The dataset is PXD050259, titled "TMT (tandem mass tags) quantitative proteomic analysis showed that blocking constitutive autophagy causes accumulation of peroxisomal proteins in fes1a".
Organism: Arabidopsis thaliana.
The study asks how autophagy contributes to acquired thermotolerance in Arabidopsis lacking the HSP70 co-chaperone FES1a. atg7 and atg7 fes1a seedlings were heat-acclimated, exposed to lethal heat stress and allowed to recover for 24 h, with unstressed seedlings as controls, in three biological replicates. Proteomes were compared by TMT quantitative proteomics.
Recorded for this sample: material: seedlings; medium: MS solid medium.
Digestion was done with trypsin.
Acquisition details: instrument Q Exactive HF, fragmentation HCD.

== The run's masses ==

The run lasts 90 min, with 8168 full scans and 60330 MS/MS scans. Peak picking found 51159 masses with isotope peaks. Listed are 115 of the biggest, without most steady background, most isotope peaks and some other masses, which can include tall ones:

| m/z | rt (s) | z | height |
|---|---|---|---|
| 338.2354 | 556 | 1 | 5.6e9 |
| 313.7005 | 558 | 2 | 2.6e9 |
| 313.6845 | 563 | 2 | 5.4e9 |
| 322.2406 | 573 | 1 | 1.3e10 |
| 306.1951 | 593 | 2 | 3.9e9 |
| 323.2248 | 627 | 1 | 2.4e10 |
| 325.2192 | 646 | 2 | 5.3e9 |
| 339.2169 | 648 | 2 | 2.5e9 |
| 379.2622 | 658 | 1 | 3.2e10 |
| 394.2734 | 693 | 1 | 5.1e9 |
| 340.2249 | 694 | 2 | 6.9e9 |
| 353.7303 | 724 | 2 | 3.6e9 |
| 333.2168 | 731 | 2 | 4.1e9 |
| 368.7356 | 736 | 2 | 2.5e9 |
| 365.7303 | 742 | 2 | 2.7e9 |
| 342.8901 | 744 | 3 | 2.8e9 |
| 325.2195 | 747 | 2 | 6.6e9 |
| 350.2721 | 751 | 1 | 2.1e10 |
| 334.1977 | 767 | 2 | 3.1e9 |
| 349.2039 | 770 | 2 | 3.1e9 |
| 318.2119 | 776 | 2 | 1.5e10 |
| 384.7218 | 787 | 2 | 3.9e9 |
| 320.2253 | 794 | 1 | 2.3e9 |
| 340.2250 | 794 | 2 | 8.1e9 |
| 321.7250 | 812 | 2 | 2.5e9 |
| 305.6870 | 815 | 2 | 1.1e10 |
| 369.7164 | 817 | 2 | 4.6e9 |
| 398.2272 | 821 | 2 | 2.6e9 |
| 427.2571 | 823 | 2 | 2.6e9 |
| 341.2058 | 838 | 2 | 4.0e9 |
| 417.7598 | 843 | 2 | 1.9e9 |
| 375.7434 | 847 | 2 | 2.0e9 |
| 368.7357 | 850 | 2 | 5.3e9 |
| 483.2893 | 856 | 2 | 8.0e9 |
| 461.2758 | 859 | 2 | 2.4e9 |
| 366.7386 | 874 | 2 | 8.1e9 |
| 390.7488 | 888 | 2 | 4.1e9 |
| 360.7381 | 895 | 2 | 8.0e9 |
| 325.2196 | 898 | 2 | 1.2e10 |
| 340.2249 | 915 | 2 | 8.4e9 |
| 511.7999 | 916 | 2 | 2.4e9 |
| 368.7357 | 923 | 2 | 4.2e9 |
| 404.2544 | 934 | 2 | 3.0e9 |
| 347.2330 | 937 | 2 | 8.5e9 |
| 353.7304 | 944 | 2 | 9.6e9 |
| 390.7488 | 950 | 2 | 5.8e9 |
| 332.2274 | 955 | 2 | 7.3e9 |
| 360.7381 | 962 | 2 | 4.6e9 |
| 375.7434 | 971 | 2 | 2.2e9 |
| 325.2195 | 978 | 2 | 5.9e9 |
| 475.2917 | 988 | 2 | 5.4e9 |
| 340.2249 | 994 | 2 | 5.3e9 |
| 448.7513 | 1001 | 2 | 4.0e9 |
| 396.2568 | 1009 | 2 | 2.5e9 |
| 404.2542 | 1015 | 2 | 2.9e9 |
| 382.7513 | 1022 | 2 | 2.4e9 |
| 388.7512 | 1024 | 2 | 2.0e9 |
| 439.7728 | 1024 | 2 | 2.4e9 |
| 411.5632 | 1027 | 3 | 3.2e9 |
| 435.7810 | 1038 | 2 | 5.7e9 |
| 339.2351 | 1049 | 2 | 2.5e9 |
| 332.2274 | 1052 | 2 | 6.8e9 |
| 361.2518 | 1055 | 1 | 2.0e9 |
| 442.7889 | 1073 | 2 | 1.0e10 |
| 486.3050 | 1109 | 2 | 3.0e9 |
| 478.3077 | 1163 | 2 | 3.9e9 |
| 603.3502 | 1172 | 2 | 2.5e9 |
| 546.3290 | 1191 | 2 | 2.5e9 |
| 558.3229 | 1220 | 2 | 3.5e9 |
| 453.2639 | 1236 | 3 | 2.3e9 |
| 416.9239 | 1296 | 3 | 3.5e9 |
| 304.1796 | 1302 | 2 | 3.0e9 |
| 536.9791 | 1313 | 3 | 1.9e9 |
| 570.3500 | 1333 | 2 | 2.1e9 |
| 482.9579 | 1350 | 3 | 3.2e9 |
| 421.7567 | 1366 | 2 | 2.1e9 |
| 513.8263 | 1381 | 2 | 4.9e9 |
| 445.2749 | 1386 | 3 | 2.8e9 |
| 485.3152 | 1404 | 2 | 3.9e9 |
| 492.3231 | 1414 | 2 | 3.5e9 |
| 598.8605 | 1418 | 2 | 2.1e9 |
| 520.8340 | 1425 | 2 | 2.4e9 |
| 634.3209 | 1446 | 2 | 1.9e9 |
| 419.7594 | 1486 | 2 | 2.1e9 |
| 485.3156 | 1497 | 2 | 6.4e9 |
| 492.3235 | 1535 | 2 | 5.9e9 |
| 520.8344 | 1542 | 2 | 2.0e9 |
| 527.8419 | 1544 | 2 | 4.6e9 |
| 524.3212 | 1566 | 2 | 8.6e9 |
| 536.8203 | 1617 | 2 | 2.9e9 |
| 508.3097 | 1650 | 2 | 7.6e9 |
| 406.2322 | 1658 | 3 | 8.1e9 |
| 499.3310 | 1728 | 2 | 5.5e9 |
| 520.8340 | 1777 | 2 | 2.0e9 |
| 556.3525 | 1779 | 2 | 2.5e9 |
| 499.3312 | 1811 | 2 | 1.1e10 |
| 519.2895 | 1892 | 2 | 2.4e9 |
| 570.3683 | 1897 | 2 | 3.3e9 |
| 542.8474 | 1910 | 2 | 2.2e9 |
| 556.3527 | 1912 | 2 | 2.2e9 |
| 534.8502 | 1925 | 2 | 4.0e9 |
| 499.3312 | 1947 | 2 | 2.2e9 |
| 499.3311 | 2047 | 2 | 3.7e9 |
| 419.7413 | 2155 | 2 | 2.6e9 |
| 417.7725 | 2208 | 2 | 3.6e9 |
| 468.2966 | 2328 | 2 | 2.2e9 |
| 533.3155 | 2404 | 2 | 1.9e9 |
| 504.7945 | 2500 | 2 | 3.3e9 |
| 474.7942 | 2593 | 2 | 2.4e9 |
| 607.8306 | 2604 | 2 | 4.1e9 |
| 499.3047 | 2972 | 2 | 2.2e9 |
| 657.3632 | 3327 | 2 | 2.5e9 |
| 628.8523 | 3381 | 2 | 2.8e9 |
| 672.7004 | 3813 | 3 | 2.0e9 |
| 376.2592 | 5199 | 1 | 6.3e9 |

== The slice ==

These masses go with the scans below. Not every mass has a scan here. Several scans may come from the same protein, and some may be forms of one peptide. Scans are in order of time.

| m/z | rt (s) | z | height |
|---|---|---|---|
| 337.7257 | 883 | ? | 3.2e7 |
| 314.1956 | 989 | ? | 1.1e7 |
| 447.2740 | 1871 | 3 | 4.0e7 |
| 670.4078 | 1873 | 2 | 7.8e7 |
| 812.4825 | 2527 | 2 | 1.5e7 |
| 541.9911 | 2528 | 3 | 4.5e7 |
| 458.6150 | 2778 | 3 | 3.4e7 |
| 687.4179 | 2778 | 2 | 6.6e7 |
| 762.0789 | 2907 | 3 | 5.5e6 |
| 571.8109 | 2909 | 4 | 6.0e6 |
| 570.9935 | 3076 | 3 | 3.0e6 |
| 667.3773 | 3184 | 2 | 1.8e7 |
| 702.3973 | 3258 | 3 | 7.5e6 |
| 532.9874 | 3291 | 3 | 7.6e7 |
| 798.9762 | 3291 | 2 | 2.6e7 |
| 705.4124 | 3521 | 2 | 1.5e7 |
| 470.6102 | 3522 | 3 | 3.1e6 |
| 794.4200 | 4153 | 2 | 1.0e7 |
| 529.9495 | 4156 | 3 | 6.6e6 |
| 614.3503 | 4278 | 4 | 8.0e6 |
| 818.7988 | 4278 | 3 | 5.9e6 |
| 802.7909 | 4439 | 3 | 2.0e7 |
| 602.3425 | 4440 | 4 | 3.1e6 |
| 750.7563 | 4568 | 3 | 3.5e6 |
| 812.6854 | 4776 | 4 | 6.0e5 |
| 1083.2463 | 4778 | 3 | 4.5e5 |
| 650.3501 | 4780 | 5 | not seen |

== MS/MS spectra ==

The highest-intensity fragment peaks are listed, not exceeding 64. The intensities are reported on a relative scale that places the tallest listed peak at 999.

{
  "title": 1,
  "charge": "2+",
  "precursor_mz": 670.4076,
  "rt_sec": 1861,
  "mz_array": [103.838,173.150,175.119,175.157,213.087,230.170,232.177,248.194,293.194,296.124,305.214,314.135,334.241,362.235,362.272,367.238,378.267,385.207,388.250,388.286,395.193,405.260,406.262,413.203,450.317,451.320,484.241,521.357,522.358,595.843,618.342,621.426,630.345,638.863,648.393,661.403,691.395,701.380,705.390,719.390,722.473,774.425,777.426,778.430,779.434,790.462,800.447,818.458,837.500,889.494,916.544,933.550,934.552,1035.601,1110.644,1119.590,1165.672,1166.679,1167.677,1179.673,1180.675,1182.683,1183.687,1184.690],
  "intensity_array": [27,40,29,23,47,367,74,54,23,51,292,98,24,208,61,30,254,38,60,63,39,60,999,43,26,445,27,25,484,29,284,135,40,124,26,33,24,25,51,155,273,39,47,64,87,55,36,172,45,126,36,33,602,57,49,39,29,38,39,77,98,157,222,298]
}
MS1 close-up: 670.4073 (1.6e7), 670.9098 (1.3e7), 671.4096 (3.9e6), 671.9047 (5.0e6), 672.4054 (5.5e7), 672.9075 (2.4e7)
Assigned peaks:
internal-PD 213.087
internal-PDT-H2O 296.124
cleaved tag 305.214
internal-PDT 314.135
a1 378.267
b1 406.262
internal-PDTV 413.203
y1 451.320
internal-PDTVA 484.241
y2 522.358
b3 618.342
y3 621.426
precursor-H2O++ 661.403
a4 691.395
b4-H2O 701.380
b4 719.390
y4 722.473
a5 790.462
b5-H2O 800.447
b5 818.458
y5 837.500
b6 889.494
y6-H2O 916.544
y6 934.552
Proposed sequence: (tmtpro)-TPDTVAK(tmtpro) - 99%

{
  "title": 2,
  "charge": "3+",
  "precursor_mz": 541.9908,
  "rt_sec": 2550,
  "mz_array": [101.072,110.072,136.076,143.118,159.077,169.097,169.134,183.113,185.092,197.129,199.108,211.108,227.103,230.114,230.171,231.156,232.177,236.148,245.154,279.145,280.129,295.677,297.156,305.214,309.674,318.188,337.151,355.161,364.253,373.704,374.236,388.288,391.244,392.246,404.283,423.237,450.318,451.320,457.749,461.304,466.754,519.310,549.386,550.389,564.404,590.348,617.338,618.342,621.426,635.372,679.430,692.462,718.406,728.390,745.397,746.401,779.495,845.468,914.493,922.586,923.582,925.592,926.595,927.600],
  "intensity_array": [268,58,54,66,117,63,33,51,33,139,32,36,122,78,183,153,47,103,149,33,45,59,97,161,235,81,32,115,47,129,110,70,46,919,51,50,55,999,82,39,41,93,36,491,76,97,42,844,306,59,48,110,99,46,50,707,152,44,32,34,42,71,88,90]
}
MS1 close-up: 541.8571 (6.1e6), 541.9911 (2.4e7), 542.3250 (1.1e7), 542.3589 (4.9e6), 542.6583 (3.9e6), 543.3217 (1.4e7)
Assigned peaks:
immonium Q 101.072
internal-SA 159.077
internal-PE-CO 199.108
internal-PE 227.103
internal-SAA 230.114
cleaved tag 305.214
internal-PEQ-H2O 337.151
internal-PEQ 355.161
a1 364.253
b1 392.246
y1 451.320
a2 461.304
y2 550.389
a3 590.348
b3 618.342
y3 621.426
y4 692.462
a4 718.406
b4-H2O 728.390
b4 746.401
y5 779.495
b5 845.468
b6-H2O 914.493
Proposed sequence: (tmtpro)-SPEQVSAAVK(tmtpro) - 99%

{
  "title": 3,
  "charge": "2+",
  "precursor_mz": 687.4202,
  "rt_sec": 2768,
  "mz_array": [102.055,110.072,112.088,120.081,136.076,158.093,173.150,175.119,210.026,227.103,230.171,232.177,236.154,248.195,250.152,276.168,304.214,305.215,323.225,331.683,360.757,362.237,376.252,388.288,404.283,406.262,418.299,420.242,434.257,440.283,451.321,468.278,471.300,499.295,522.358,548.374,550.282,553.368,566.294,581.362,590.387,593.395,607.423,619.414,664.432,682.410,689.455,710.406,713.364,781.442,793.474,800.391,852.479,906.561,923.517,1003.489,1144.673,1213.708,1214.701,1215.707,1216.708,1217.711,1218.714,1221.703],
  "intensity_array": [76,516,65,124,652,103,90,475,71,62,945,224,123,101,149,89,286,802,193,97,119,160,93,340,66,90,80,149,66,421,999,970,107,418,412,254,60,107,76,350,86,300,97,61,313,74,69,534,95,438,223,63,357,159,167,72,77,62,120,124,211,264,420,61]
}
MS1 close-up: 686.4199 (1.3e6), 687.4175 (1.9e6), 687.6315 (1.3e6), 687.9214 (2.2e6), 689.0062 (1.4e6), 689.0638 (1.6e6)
Assigned peaks:
immonium E 102.055
immonium Y 136.076
cleaved tag 305.215
a1 440.283
y1 451.321
b1 468.278
y2 522.358
a2 553.368
b2 581.362
y3 593.395
y4 664.432
a3 682.410
b3 710.406
b4 781.442
y5 793.474
b5 852.479
y6 906.561
b6 923.517
Proposed sequence: (tmtpro)-YIEAAAK(tmtpro) - 99%

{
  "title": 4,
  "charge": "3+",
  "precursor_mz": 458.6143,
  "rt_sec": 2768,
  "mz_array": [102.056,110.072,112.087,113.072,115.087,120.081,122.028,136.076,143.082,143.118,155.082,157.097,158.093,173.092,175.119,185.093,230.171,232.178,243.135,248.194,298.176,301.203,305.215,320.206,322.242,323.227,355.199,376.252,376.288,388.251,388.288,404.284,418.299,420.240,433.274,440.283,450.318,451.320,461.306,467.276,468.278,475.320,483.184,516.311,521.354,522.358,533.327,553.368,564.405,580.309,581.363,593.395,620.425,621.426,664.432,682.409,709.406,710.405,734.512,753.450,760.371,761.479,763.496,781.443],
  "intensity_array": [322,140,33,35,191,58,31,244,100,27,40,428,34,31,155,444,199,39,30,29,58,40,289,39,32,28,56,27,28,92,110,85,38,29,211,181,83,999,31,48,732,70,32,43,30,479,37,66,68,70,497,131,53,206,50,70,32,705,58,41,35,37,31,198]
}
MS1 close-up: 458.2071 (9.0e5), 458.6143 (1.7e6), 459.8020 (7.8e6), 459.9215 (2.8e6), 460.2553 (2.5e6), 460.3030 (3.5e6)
Same neutral mass as scan 3, in a different charge state and at about the same time. Shared peaks include scan 3's b1, b2, b3, b4, y1, y2, y3 and y4.
Assigned peaks:
immonium E 102.056
internal-AA-CO 115.087
immonium Y 136.076
internal-AA 143.082
internal-IE 243.135
cleaved tag 305.215
a1 440.283
y1 451.320
b1 468.278
y2 522.358
a2 553.368
b2 581.363
y3 593.395
y4 664.432
a3 682.409
b3 710.405
a4 753.450
b4 781.443
Proposed sequence: (tmtpro)-YIEAAAK(tmtpro) - 99%

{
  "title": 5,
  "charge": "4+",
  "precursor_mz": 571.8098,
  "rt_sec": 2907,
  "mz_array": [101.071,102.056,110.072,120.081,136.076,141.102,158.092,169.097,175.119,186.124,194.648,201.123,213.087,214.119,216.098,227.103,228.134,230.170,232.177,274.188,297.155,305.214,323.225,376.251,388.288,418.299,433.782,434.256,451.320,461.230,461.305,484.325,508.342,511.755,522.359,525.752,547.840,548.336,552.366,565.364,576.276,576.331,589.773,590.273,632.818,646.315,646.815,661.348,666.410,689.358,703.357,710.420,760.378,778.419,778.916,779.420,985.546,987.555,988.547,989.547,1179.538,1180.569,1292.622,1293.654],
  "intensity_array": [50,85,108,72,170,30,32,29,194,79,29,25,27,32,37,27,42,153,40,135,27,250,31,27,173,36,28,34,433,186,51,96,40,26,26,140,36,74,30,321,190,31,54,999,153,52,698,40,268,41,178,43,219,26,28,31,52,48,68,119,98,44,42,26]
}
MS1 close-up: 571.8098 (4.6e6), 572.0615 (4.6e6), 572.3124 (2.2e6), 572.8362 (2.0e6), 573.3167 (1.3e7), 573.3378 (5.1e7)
Assigned peaks:
immonium Q 101.071
immonium E 102.056
internal-NV-CO 186.124
internal-VT 201.123
internal-NV 214.119
internal-TN 216.098
internal-IN 228.134
cleaved tag 305.214
y1 451.320
b5++ 461.230
b6++ 525.752
y2-NH3 548.336
y2 565.364
b7++ 590.273
b8++ 646.815
y3 666.410
b9++ 703.357
b10++ 760.378
b7 1179.538
b8 1292.622
Proposed sequence: (tmtpro)-RGQC(cam)DEELINVTNK(tmtpro) - 99%

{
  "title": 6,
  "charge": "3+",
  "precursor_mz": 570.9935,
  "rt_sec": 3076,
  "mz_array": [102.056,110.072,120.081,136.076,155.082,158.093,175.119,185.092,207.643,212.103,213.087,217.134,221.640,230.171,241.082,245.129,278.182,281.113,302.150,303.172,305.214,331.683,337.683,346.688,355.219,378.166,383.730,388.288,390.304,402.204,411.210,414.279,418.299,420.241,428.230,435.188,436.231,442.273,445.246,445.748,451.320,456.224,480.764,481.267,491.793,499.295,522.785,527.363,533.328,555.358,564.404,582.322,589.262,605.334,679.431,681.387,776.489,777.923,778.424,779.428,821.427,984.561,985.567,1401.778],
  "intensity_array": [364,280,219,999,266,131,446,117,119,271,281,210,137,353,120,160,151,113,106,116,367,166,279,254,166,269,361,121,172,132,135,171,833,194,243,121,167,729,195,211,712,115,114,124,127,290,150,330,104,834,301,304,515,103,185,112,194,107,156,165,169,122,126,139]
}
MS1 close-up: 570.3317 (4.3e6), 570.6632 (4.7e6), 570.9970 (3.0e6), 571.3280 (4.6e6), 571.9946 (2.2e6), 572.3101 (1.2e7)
Assigned peaks:
immonium E 102.056
immonium H 110.072
immonium Y 136.076
b1++ 221.640
b2++ 303.172
cleaved tag 305.214
b3-H2O++ 337.683
b3++ 346.688
b4-H2O++ 402.204
b4++ 411.210
a1 414.279
b1 442.273
y1 451.320
y2 564.404
b2 605.334
y3 679.431
y4 776.489
Proposed sequence: (tmtpro)-HYSELPDIK(tmtpro) picked at isotope +1 - 99%

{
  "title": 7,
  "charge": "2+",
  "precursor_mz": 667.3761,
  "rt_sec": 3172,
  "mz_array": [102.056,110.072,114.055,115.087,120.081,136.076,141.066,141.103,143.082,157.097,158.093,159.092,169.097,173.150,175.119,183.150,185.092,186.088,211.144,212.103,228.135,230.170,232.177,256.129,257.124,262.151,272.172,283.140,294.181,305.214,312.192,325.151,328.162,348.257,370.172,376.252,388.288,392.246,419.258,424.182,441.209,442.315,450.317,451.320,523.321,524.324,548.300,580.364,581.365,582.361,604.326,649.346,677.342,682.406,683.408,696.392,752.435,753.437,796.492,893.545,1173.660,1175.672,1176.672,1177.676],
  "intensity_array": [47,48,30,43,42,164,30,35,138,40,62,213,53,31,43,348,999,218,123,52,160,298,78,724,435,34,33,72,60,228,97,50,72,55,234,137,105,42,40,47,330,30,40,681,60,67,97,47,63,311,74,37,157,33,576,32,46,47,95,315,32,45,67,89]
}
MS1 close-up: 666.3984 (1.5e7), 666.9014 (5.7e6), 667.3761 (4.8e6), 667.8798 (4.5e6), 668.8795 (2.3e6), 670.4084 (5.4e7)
Assigned peaks:
b1 114.055
internal-AA-CO 115.087
internal-AP-CO 141.103
internal-AA 143.082
a2 157.097
internal-AN-CO 158.093
internal-AP 169.097
internal-PI-CO 183.150
b2 185.092
internal-AN 186.088
internal-PI 211.144
a3 228.135
b3 256.129
internal-AAN 257.124
internal-NAP 283.140
internal-PIT-H2O 294.181
cleaved tag 305.214
internal-PIT 312.192
internal-AANA 328.162
b4 370.172
b5-NH3 424.182
b5 441.209
y1 451.320
y2 582.361
y3 683.408
y4 796.492
y5 893.545
Proposed sequence: (ac)-AAANAPITMK(tmtpro) - 99%

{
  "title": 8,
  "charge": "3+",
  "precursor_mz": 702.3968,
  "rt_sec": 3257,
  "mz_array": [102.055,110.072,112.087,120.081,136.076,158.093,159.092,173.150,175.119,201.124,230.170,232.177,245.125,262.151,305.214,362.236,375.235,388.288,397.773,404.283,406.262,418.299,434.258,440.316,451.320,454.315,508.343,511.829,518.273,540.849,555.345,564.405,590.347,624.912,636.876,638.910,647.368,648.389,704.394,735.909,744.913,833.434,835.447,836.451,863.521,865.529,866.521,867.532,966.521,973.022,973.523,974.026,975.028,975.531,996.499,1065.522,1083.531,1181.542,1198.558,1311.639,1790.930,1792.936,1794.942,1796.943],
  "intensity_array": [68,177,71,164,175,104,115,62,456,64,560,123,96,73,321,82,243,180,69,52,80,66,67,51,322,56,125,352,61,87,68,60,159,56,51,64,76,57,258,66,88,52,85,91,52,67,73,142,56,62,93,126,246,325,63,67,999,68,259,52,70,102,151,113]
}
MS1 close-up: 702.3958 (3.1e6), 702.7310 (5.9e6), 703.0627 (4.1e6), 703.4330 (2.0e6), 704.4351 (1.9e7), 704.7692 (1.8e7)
Assigned peaks:
immonium E 102.055
immonium R-NH3 112.087
immonium Y 136.076
y1-NH3 158.093
y1 175.119
internal-SL 201.124
y2-NH3 245.125
y2 262.151
cleaved tag 305.214
b1 362.236
y3 375.235
b2++ 397.773
b3++ 454.315
b4++ 511.829
b5++ 555.345
b6++ 636.876
y6 704.394
b8-H2O++ 735.909
b8++ 744.913
y7 833.434
y8 996.499
y9-H2O 1065.522
y9 1083.531
y10-NH3 1181.542
y10 1198.558
y11 1311.639
Proposed sequence: (tmtpro)-GK(tmtpro)LN(deam)SYESLELSR - 99%

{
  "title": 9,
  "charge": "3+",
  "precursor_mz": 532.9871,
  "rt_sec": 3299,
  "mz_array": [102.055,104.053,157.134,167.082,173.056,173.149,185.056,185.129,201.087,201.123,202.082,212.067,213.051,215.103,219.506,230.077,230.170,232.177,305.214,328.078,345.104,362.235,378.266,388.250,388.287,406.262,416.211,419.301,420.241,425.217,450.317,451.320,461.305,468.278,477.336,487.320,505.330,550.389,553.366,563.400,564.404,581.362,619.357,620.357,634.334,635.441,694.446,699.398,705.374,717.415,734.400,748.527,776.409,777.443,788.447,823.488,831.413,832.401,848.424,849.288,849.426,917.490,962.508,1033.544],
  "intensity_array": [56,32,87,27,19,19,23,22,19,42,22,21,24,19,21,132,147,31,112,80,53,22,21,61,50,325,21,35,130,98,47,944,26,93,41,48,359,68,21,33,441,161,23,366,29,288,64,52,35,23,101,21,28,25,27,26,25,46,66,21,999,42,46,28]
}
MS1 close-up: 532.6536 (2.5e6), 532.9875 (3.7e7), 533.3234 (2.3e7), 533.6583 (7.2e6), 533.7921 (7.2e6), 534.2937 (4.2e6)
Assigned peaks:
internal-LA-CO 157.134
internal-LA 185.129
internal-DN-CO 202.082
internal-VD 215.103
internal-DN 230.077
cleaved tag 305.214
internal-DND 345.104
a1 378.266
b1 406.262
y1 451.320
a2 477.336
b2-H2O 487.320
b2 505.330
y2 564.404
b3 620.357
y3 635.441
b4 734.400
y4 748.527
b5-H2O 831.413
b5-NH3 832.401
b5 849.426
b6 962.508
b7 1033.544
Proposed sequence: (tmtpro)-TVDNDLALK(tmtpro) - 99%

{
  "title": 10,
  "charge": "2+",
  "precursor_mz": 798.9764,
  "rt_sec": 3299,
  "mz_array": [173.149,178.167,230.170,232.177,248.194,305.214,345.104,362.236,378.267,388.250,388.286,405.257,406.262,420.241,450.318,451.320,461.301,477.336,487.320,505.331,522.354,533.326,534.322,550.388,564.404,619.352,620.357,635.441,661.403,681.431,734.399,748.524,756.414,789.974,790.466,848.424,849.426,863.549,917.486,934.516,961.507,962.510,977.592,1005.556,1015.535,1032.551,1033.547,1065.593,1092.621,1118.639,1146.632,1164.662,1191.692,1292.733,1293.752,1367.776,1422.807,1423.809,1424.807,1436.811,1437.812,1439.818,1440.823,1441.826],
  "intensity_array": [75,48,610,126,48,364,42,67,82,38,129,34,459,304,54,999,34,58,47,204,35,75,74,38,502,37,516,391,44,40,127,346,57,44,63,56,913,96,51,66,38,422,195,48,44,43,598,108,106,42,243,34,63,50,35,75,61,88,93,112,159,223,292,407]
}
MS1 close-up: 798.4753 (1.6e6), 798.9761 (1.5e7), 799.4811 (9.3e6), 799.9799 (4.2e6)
Same neutral mass as scan 9, in a different charge state and at about the same time. Shared peaks include that scan's b4, b5, b6, b7, y1, y2, y3 and y4.
Assigned peaks:
cleaved tag 305.214
internal-DND 345.104
a1 378.267
b1 406.262
y1 451.320
a2 477.336
b2-H2O 487.320
b2 505.331
y2 564.404
b3 620.357
y3 635.441
b4 734.399
y4 748.524
precursor-H2O++ 789.974
precursor-NH3++ 790.466
b5 849.426
y5 863.549
a6 934.516
b6 962.510
y6 977.592
a7 1005.556
b7-H2O 1015.535
b7 1033.547
y7 1092.621
a8 1118.639
b8 1146.632
y8 1191.692
Proposed sequence: (tmtpro)-TVDNDLALK(tmtpro) - 99%

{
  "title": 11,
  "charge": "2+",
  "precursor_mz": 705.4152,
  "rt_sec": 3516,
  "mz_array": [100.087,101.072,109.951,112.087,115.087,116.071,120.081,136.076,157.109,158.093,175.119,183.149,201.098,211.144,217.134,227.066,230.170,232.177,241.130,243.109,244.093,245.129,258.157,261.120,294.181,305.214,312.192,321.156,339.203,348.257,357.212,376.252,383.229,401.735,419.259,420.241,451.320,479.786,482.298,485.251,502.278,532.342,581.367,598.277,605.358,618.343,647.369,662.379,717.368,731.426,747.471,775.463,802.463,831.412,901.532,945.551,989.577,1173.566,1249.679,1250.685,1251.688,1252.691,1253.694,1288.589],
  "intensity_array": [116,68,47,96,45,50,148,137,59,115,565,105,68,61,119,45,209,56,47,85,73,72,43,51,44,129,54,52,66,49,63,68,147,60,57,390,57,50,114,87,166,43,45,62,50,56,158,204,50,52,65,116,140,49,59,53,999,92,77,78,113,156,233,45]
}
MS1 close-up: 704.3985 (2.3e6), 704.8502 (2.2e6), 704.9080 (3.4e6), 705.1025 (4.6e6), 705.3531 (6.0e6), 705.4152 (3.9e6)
Assigned peaks:
immonium R-NH3 112.087
immonium Y 136.076
y1-H2O 157.109
y1-NH3 158.093
y1 175.119
internal-PTL-H2O 294.181
cleaved tag 305.214
internal-PTL 312.192
y2-NH3 321.156
internal-PTLA 383.229
b1 420.241
internal-PTLAV 482.298
internal-PTLAVV 581.367
b3 618.343
b4 731.426
b5 802.463
b6 901.532
y9 989.577
Proposed sequence: (tmtpro)-DPTLAVVAYR picked at isotope +1 - 99%

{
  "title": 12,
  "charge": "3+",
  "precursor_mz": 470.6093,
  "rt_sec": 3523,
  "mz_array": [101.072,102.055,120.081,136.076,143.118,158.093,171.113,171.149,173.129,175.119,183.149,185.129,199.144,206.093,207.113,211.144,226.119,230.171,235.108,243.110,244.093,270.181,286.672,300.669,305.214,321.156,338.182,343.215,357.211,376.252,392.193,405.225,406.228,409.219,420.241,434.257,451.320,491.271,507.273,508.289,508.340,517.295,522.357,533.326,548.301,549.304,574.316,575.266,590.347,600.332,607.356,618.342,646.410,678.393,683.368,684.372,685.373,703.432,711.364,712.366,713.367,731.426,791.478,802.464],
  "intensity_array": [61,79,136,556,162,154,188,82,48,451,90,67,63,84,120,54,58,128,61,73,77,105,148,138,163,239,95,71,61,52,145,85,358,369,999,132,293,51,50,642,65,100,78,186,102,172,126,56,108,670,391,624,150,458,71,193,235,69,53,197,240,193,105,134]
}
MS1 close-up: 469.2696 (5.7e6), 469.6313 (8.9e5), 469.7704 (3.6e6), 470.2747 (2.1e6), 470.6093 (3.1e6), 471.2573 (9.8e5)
Assigned peaks:
immonium Y 136.076
internal-AV-CO 143.118
y1-NH3 158.093
internal-AV 171.113
internal-VV-CO 171.149
y1 175.119
internal-LA 185.129
internal-VV 199.144
internal-AY-CO 207.113
internal-AY 235.108
internal-AVV 270.181
cleaved tag 305.214
y2-NH3 321.156
y2 338.182
y3-NH3 392.193
y3 409.219
b1 420.241
y4 508.289
b2 517.295
a3 590.347
b3-H2O 600.332
y5 607.356
b3 618.342
y6 678.393
a4 703.432
b4 731.426
y7 791.478
b5 802.464
Proposed sequence: (tmtpro)-DPTLAVVAYR picked at isotope +1 - 99%

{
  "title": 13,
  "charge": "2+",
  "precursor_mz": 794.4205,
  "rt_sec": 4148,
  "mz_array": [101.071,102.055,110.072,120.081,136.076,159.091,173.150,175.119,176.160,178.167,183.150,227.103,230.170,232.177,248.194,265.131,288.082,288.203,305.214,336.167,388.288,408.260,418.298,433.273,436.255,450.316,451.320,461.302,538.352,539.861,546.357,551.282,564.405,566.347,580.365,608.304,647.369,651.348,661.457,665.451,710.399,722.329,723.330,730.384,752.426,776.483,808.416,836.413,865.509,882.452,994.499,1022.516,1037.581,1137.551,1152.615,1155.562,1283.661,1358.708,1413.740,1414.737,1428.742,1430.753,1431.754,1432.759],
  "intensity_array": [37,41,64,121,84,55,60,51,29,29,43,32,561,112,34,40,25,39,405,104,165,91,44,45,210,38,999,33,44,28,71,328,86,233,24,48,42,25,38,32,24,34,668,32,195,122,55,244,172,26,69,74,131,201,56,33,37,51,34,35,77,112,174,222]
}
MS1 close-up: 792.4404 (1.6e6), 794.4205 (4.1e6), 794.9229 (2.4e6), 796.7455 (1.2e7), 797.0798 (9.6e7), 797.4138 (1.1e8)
Assigned peaks:
immonium W 159.091
internal-DGD 288.082
cleaved tag 305.214
a1 408.260
b1 436.255
y1 451.320
b2 551.282
y2 566.347
b3 608.304
b4 723.330
y3 752.426
a5 808.416
b5 836.413
y4 865.509
Proposed sequence: (tmtpro)-MDGDLWDK(tmtpro) - 99%

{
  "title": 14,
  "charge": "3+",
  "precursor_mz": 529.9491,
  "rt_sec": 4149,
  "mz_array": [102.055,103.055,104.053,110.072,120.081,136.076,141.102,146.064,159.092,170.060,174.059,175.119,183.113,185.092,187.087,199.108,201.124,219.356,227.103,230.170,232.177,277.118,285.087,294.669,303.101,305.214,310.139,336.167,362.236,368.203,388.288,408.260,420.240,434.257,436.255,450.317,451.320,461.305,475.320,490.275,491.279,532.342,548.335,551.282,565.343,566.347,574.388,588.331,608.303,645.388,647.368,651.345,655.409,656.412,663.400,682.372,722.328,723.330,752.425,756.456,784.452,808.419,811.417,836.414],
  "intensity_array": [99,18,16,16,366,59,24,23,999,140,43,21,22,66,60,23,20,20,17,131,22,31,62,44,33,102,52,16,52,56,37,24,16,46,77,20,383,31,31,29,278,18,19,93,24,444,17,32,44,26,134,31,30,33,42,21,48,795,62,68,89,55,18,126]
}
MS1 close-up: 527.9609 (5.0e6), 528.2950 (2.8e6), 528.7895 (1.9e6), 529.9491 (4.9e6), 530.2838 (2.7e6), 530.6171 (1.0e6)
The same neutral mass as scan 13, in a different charge state and at about the same time. Shared peaks include scan 13's b1, b2, b3, b4, b5, y1, y2 and y3.
Assigned peaks:
immonium M 104.053
immonium W 159.092
cleaved tag 305.214
y3-NH3++ 368.203
a1 408.260
b1 436.255
y1 451.320
y2-H2O 548.335
b2 551.282
y2 566.347
b3 608.303
b4 723.330
y3 752.425
a5 808.419
b5 836.414
Proposed sequence: (tmtpro)-MDGDLWDK(tmtpro) - 99%

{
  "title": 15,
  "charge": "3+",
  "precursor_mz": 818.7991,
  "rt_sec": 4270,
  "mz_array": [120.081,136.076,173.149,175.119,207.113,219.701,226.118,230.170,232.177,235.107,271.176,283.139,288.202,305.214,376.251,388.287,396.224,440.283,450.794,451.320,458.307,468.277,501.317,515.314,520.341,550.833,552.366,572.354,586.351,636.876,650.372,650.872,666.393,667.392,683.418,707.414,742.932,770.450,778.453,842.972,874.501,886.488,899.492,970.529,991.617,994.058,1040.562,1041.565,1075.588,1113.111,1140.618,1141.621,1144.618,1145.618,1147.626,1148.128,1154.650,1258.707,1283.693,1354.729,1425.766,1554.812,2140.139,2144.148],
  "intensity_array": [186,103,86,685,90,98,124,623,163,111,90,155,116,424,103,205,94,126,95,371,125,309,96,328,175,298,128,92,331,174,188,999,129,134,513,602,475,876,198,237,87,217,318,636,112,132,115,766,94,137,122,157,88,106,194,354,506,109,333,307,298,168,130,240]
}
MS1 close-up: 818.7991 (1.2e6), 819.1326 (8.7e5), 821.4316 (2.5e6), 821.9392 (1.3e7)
Assigned peaks:
immonium Y 136.076
y1 175.119
internal-PQ 226.118
y2-NH3 271.176
internal-PQG 283.139
y2 288.202
cleaved tag 305.214
internal-PQGI 396.224
a1 440.283
b2++ 450.794
y4 458.307
b1 468.277
b3++ 515.314
b4++ 550.833
b5++ 586.351
b6++ 650.872
y6-NH3 666.393
y6 683.418
b7++ 707.414
b8++ 742.932
y7 770.450
b9++ 778.453
b10++ 842.972
b11++ 886.488
y8 899.492
y9 970.529
y16++ 994.058
y10 1041.565
b15-NH3++ 1075.588
y11 1154.650
y12 1283.693
y13 1354.729
y14 1425.766
y15 1554.812
Proposed sequence: (tmtpro)-YK(tmtpro)EAAELAAESPQGILR - 99%

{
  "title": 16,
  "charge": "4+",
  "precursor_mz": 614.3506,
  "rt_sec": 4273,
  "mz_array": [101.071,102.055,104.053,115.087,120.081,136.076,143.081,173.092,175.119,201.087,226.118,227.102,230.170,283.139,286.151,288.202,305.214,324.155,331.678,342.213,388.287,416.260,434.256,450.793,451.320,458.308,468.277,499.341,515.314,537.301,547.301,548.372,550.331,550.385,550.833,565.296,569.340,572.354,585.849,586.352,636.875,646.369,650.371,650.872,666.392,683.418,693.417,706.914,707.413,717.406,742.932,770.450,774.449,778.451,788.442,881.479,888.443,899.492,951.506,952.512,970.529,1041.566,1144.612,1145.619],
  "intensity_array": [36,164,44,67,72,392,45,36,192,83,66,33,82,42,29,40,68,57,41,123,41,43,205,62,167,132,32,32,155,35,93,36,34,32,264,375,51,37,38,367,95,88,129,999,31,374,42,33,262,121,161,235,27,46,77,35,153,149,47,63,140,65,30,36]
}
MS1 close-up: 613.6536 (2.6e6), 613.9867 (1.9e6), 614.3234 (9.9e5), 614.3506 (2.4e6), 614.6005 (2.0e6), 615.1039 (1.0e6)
Same neutral mass as scan 15, in a different charge state and at about the same time. Shared peaks include scan 15's y1, y2, y4, y6, y7, y8, y9 and y10.
Assigned peaks:
immonium Q 101.071
immonium E 102.055
internal-AA-CO 115.087
immonium Y 136.076
internal-AA 143.081
internal-EA-CO 173.092
y1 175.119
internal-EA 201.087
internal-PQ 226.118
internal-PQG 283.139
y2 288.202
cleaved tag 305.214
y6++ 342.213
b2++ 450.793
y4 458.308
b1 468.277
b3++ 515.314
b4++ 550.833
y5-NH3 569.340
b5++ 586.352
b6++ 650.872
y6-NH3 666.392
y6 683.418
b7++ 707.413
b8++ 742.932
y7 770.450
b9++ 778.451
y8-H2O 881.479
y8 899.492
y9-H2O 952.512
y9 970.529
y10 1041.566
Proposed sequence: (tmtpro)-YK(tmtpro)EAAELAAESPQGILR - 99%
Probably mixed in: (tmtpro)-EMPPEYAAVMIQR [z=3] - y3 416.260, y4 547.301, b2 565.296, y5 646.369, y6 717.406, y7 788.442, b5 888.443, y8 951.506

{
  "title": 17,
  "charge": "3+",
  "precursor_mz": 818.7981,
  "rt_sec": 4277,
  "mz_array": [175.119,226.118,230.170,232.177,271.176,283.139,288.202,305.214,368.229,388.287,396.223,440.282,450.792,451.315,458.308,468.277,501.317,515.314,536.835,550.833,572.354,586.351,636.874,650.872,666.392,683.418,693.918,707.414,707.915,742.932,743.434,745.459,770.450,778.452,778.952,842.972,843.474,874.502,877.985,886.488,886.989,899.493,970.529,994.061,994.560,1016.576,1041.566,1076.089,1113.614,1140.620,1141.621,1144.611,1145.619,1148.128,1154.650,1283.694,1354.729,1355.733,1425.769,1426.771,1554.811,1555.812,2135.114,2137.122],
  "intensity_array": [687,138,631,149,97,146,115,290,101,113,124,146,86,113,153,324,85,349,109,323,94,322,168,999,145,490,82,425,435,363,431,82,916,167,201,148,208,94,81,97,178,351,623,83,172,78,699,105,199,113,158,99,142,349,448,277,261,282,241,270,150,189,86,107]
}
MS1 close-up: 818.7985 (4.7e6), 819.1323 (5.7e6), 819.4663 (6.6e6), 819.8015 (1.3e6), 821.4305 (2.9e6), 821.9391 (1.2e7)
The same neutral mass as scan 16, at another charge and at about the same time. The peaks in common include scan 16's y1, y2, y4, y6, y7, y8, y9 and y10.
Assigned peaks:
y1 175.119
internal-PQ 226.118
y2-NH3 271.176
internal-PQG 283.139
y2 288.202
cleaved tag 305.214
internal-PQGI 396.223
a1 440.282
b2++ 450.792
y4 458.308
b1 468.277
b3++ 515.314
b4++ 550.833
b5++ 586.351
b6++ 650.872
y6-NH3 666.392
y6 683.418
b7++ 707.414
b7++ 13C 707.915
b8++ 742.932
b8++ 13C 743.434
y7 770.450
b9++ 778.452
b9++ 13C 778.952
b10++ 842.972
b10++ 13C 843.474
b11++ 886.488
b11++ 13C 886.989
y8 899.493
y9 970.529
y16++ 994.061
y16++ 13C 994.560
y10 1041.566
y11 1154.650
y12 1283.694
y13 1354.729
y13 13C 1355.733
y14 1425.769
y14 13C 1426.771
y15 1554.811
y15 13C 1555.812
Proposed sequence: (tmtpro)-YK(tmtpro)EAAELAAESPQGILR - 99%

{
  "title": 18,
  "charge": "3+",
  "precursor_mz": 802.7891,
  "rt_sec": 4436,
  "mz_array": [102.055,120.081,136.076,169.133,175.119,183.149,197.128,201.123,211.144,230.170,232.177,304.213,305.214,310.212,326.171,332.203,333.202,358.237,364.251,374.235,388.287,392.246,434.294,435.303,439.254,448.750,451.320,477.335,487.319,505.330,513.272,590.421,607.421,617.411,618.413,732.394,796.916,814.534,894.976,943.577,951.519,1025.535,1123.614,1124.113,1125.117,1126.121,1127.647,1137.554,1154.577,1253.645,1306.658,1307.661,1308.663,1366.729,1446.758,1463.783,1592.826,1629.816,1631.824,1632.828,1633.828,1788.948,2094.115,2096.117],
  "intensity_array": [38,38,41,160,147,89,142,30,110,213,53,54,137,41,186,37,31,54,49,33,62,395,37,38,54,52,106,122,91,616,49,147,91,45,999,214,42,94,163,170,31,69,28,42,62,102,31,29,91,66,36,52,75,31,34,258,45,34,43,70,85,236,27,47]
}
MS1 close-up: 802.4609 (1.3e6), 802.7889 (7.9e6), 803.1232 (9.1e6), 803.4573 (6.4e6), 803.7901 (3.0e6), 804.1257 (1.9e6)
Assigned peaks:
immonium E 102.055
internal-PV-CO 169.133
y1 175.119
internal-LP-CO 183.149
internal-PV 197.128
internal-LP 211.144
y2++ 304.213
cleaved tag 305.214
internal-LPV 310.212
internal-PVE 326.171
a1 364.251
b1 392.246
internal-LPVE 439.254
y4++ 448.750
a2 477.335
b2-H2O 487.319
b2 505.330
y5++ 513.272
a3 590.421
y2 607.421
b3 618.413
y9++ 732.394
y10++ 796.916
b5 814.534
y12++ 894.976
b6 943.577
y13++ 951.519
y5 1025.535
y6-NH3 1137.554
y6 1154.577
y7 1253.645
y8 1366.729
y9-NH3 1446.758
y9 1463.783
y10 1592.826
y12 1788.948
Proposed sequence: (tmtpro)-SLLPVEPLVEEC(cam)EK(tmtpro)R - 99%

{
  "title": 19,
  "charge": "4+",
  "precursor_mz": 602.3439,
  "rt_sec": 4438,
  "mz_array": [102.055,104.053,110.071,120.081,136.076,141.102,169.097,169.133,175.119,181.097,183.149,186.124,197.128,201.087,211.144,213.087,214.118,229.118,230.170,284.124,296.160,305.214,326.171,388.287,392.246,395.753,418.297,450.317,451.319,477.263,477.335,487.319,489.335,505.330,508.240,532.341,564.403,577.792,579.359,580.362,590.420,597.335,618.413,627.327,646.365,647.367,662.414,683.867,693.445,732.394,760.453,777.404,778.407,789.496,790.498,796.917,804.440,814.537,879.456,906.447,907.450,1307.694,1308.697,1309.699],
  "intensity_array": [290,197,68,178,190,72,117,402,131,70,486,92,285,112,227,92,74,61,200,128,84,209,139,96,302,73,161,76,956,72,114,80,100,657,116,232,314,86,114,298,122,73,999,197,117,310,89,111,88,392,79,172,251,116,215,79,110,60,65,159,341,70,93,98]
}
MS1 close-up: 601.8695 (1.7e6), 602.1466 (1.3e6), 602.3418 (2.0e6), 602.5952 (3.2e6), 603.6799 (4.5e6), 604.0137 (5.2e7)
Same neutral mass as scan 18, in a different charge state and at about the same time. Shared peaks include scan 18's b1, b2, b3, b5, y1, y9++ and y10++.
Assigned peaks:
immonium E 102.055
y1 175.119
cleaved tag 305.214
internal-PVE 326.171
b1 392.246
a2 477.335
b2-H2O 487.319
b2 505.330
y6++ 577.792
a3 590.420
b3 618.413
y7++ 627.327
y8++ 683.867
y9++ 732.394
y10++ 796.917
b5 814.537
Proposed sequence: (tmtpro)-SLLPVEPLVEEC(cam)EK(tmtpro)R - 99%

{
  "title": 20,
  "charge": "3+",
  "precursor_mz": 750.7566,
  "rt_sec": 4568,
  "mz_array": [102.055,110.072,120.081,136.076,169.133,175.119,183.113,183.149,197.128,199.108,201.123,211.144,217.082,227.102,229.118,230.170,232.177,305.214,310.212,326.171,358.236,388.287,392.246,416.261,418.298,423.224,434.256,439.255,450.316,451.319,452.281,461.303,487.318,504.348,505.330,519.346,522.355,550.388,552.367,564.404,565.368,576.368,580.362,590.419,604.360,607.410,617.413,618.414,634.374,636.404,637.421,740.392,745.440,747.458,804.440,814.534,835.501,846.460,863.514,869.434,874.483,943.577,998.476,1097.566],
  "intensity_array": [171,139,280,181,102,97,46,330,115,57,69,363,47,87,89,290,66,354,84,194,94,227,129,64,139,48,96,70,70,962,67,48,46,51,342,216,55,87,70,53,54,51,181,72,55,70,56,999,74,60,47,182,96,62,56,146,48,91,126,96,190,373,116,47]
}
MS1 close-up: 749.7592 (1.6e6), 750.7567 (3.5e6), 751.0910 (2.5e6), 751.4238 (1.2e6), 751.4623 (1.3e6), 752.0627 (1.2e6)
Relative to scan 18, the neutral mass is about 156.10 Da lighter. The peaks in common include that scan's b1, b2, b3, b5 and b6. Moved by the same mass: scan 18's y2 to 451.319 (y1 here), y5 to 869.434 (y4 here), y6 to 998.476 (y5 here).
Assigned peaks:
immonium E 102.055
cleaved tag 305.214
internal-LPV 310.212
internal-PVE 326.171
b1 392.246
internal-PVEP 423.224
internal-LPVE 439.255
y1 451.319
b2-H2O 487.318
b2 505.330
y2 580.362
a3 590.419
b3 618.414
y3 740.392
b5 814.534
y4 869.434
b6 943.577
y5 998.476
Proposed sequence: (tmtpro)-SLLPVEPLVEEC(cam)EK(tmtpro) - 99%

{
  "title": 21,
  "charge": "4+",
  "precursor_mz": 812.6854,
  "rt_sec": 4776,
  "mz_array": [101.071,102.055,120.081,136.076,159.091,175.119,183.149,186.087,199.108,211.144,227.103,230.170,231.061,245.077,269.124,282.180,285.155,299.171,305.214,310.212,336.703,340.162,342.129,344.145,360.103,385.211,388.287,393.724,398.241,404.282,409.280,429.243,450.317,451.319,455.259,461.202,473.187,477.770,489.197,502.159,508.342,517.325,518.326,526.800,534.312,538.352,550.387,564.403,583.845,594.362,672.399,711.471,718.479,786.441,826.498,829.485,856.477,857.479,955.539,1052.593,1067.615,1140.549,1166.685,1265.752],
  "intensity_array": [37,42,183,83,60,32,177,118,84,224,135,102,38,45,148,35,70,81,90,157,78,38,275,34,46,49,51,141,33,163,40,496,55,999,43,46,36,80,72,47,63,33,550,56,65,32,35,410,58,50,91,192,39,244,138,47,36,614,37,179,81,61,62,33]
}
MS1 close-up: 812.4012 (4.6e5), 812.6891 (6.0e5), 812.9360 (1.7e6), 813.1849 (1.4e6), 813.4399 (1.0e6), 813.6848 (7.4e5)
Assigned peaks:
immonium Q 101.071
immonium E 102.055
immonium F 120.081
internal-PL-CO 183.149
internal-NA 186.087
internal-PE-CO 199.108
internal-PL 211.144
internal-PE 227.103
internal-DD 231.061
internal-DE 245.077
internal-NPG 269.124
internal-APL 282.180
internal-VGQ 285.155
internal-GQL 299.171
cleaved tag 305.214
internal-PLV 310.212
internal-PGNA 340.162
internal-PED 342.129
internal-LDD 344.145
internal-DDE 360.103
internal-VGQL 398.241
b1 404.282
internal-PLVV 409.280
y1 451.319
internal-LDDE 473.187
internal-PEDF 489.197
internal-DEC(cam)P 502.159
b2 518.326
y6++ 526.800
y2 564.403
internal-PLVVGQ 594.362
b4 672.399
y3 711.471
b5 786.441
y4 826.498
a6 829.485
b6 857.479
y5 955.539
y6 1052.593
b8 1067.615
b9 1166.685
b10 1265.752
Proposed sequence: (tmtpro)-VNPGNAPLVVGQLLDDEC(cam)PEDFIK(tmtpro) - 99%

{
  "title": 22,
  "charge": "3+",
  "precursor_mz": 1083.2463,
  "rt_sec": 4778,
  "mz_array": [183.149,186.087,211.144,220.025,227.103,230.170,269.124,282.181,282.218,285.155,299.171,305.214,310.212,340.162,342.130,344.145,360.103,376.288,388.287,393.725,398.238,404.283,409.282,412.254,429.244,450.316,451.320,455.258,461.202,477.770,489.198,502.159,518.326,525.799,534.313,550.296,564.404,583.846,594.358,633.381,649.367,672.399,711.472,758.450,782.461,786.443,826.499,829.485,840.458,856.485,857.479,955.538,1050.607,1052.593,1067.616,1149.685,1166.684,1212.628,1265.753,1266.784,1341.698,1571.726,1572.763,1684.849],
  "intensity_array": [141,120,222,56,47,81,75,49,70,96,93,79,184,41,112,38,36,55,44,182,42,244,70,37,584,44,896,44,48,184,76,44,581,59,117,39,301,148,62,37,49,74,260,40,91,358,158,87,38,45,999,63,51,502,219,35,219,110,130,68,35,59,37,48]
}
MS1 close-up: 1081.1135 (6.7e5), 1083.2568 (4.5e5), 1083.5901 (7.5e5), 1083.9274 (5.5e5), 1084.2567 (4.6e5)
Same neutral mass as scan 21, at another charge and at about the same time. The peaks in common include that scan's b9, b10, y1, y2, y3, y4, y5 and y6.
Assigned peaks:
internal-PL-CO 183.149
internal-NA 186.087
internal-PL 211.144
internal-PE 227.103
internal-NPG 269.124
internal-APL 282.181
internal-VGQ 285.155
internal-GQL 299.171
cleaved tag 305.214
internal-PLV 310.212
internal-PGNA 340.162
internal-PED 342.130
internal-LDD 344.145
internal-DDE 360.103
a1 376.288
internal-VGQL 398.238
b1 404.283
internal-PLVV 409.282
internal-GQLL 412.254
y1 451.320
internal-PEDF 489.198
internal-DEC(cam)P 502.159
b2 518.326
internal-PGNAPL 550.296
y2 564.404
internal-PLVVGQ 594.358
b4 672.399
y3 711.472
a5 758.450
b5 786.443
y4 826.499
a6 829.485
b6-NH3 840.458
b6 857.479
y5 955.538
y6 1052.593
b8 1067.616
b9 1166.684
y7 1212.628
b10 1265.753
y10 1571.726
Proposed sequence: (tmtpro)-VNPGNAPLVVGQLLDDEC(cam)PEDFIK(tmtpro) - 99%

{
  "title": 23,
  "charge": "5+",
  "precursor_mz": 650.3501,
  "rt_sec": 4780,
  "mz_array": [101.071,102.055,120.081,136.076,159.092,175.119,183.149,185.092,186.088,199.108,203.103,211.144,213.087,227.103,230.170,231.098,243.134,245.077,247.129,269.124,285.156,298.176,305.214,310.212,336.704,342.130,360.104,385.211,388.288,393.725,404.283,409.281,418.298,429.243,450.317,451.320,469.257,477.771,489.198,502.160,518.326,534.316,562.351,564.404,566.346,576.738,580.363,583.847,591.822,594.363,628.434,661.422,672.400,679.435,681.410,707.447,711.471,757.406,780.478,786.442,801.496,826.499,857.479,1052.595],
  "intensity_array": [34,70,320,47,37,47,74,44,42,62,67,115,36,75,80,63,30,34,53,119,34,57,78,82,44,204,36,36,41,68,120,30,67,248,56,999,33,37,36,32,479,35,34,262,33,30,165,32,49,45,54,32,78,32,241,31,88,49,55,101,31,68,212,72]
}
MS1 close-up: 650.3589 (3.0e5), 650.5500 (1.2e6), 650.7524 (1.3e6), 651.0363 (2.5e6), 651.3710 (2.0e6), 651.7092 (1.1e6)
Same neutral mass as scan 21, in a different charge state and at about the same time. The peaks in common include scan 21's b4, b5, b6, y1, y2, y3, y4 and y6.
Assigned peaks:
immonium Q 101.071
immonium E 102.055
immonium F 120.081
internal-PL-CO 183.149
internal-NA 186.088
internal-PE-CO 199.108
internal-PL 211.144
internal-PE 227.103
internal-DE 245.077
internal-NPG 269.124
internal-VGQ 285.156
cleaved tag 305.214
internal-PLV 310.212
internal-PED 342.130
internal-DDE 360.104
b1 404.283
internal-PLVV 409.281
y1 451.320
internal-PEDF 489.198
internal-DEC(cam)P 502.160
b2 518.326
y2 564.404
internal-PLVVGQ 594.363
b4 672.400
y3 711.471
b5 786.442
y4 826.499
b6 857.479
y6 1052.595
Proposed sequence: (tmtpro)-VNPGNAPLVVGQLLDDEC(cam)PEDFIK(tmtpro) - 90%

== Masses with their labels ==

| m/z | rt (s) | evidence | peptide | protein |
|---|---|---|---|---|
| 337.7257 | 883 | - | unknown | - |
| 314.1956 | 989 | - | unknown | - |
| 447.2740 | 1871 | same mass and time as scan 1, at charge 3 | (tmtpro)-TPDTVAK(tmtpro) | CHC2 (or a close relative) |
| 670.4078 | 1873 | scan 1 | (tmtpro)-TPDTVAK(tmtpro) | CHC2 (or a close relative) |
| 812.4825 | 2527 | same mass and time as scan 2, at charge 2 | (tmtpro)-SPEQVSAAVK(tmtpro) | CHC2 (or a close relative) |
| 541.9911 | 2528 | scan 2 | (tmtpro)-SPEQVSAAVK(tmtpro) | CHC2 (or a close relative) |
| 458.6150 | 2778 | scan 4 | (tmtpro)-YIEAAAK(tmtpro) | CHC2 (or a close relative) |
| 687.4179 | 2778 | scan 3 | (tmtpro)-YIEAAAK(tmtpro) | CHC2 (or a close relative) |
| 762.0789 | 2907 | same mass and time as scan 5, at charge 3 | (tmtpro)-RGQC(cam)DEELINVTNK(tmtpro) | CHC2 (or a close relative) |
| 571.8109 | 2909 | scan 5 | (tmtpro)-RGQC(cam)DEELINVTNK(tmtpro) | CHC2 (or a close relative) |
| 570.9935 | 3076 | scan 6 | (tmtpro)-HYSELPDIK(tmtpro) picked at isotope +1 | CHC2 (or a close relative) |
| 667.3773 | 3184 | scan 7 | (ac)-AAANAPITMK(tmtpro) | CHC2 |
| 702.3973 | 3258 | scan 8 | (tmtpro)-GK(tmtpro)LN(deam)SYESLELSR | CHC2 (or a close relative) |
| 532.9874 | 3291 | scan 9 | (tmtpro)-TVDNDLALK(tmtpro) | CHC2 (or a close relative) |
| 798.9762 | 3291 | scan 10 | (tmtpro)-TVDNDLALK(tmtpro) | CHC2 (or a close relative) |
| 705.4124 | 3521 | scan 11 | (tmtpro)-DPTLAVVAYR picked at isotope +1 | CHC2 (or a close relative) |
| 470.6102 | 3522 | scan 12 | (tmtpro)-DPTLAVVAYR picked at isotope +1 | CHC2 (or a close relative) |
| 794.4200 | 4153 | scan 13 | (tmtpro)-MDGDLWDK(tmtpro) | CHC2 |
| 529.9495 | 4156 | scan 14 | (tmtpro)-MDGDLWDK(tmtpro) | CHC2 |
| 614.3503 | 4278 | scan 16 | (tmtpro)-YK(tmtpro)EAAELAAESPQGILR | CHC2 (or a close relative) |
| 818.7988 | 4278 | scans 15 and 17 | (tmtpro)-YK(tmtpro)EAAELAAESPQGILR | CHC2 (or a close relative) |
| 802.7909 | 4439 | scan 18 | (tmtpro)-SLLPVEPLVEEC(cam)EK(tmtpro)R | CHC2 |
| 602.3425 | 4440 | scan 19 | (tmtpro)-SLLPVEPLVEEC(cam)EK(tmtpro)R | CHC2 |
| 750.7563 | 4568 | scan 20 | (tmtpro)-SLLPVEPLVEEC(cam)EK(tmtpro) | CHC2 |
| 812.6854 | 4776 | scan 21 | (tmtpro)-VNPGNAPLVVGQLLDDEC(cam)PEDFIK(tmtpro) | CHC2 (or a close relative) |
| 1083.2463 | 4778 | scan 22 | (tmtpro)-VNPGNAPLVVGQLLDDEC(cam)PEDFIK(tmtpro) | CHC2 (or a close relative) |
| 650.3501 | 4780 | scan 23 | (tmtpro)-VNPGNAPLVVGQLLDDEC(cam)PEDFIK(tmtpro) | CHC2 (or a close relative) |

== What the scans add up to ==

- Scans 1, 2, 3, 4, 5, 6, 7, 8, 9, 10, 11, 12, 13, 14, 15, 16, 17, 18, 19, 20, 21, 22 and 23: 14 peptides of Clathrin heavy chain 2 (CHC2, Q0WLB5). These scans cover residues 2-11, 390-413, 438-450, 482-490, 643-651, 745-751, 821-844, 852-866, 927-950, 965-972 and 998-1007 of its 1703 residues. 10 of the peptides could also come from a close relative.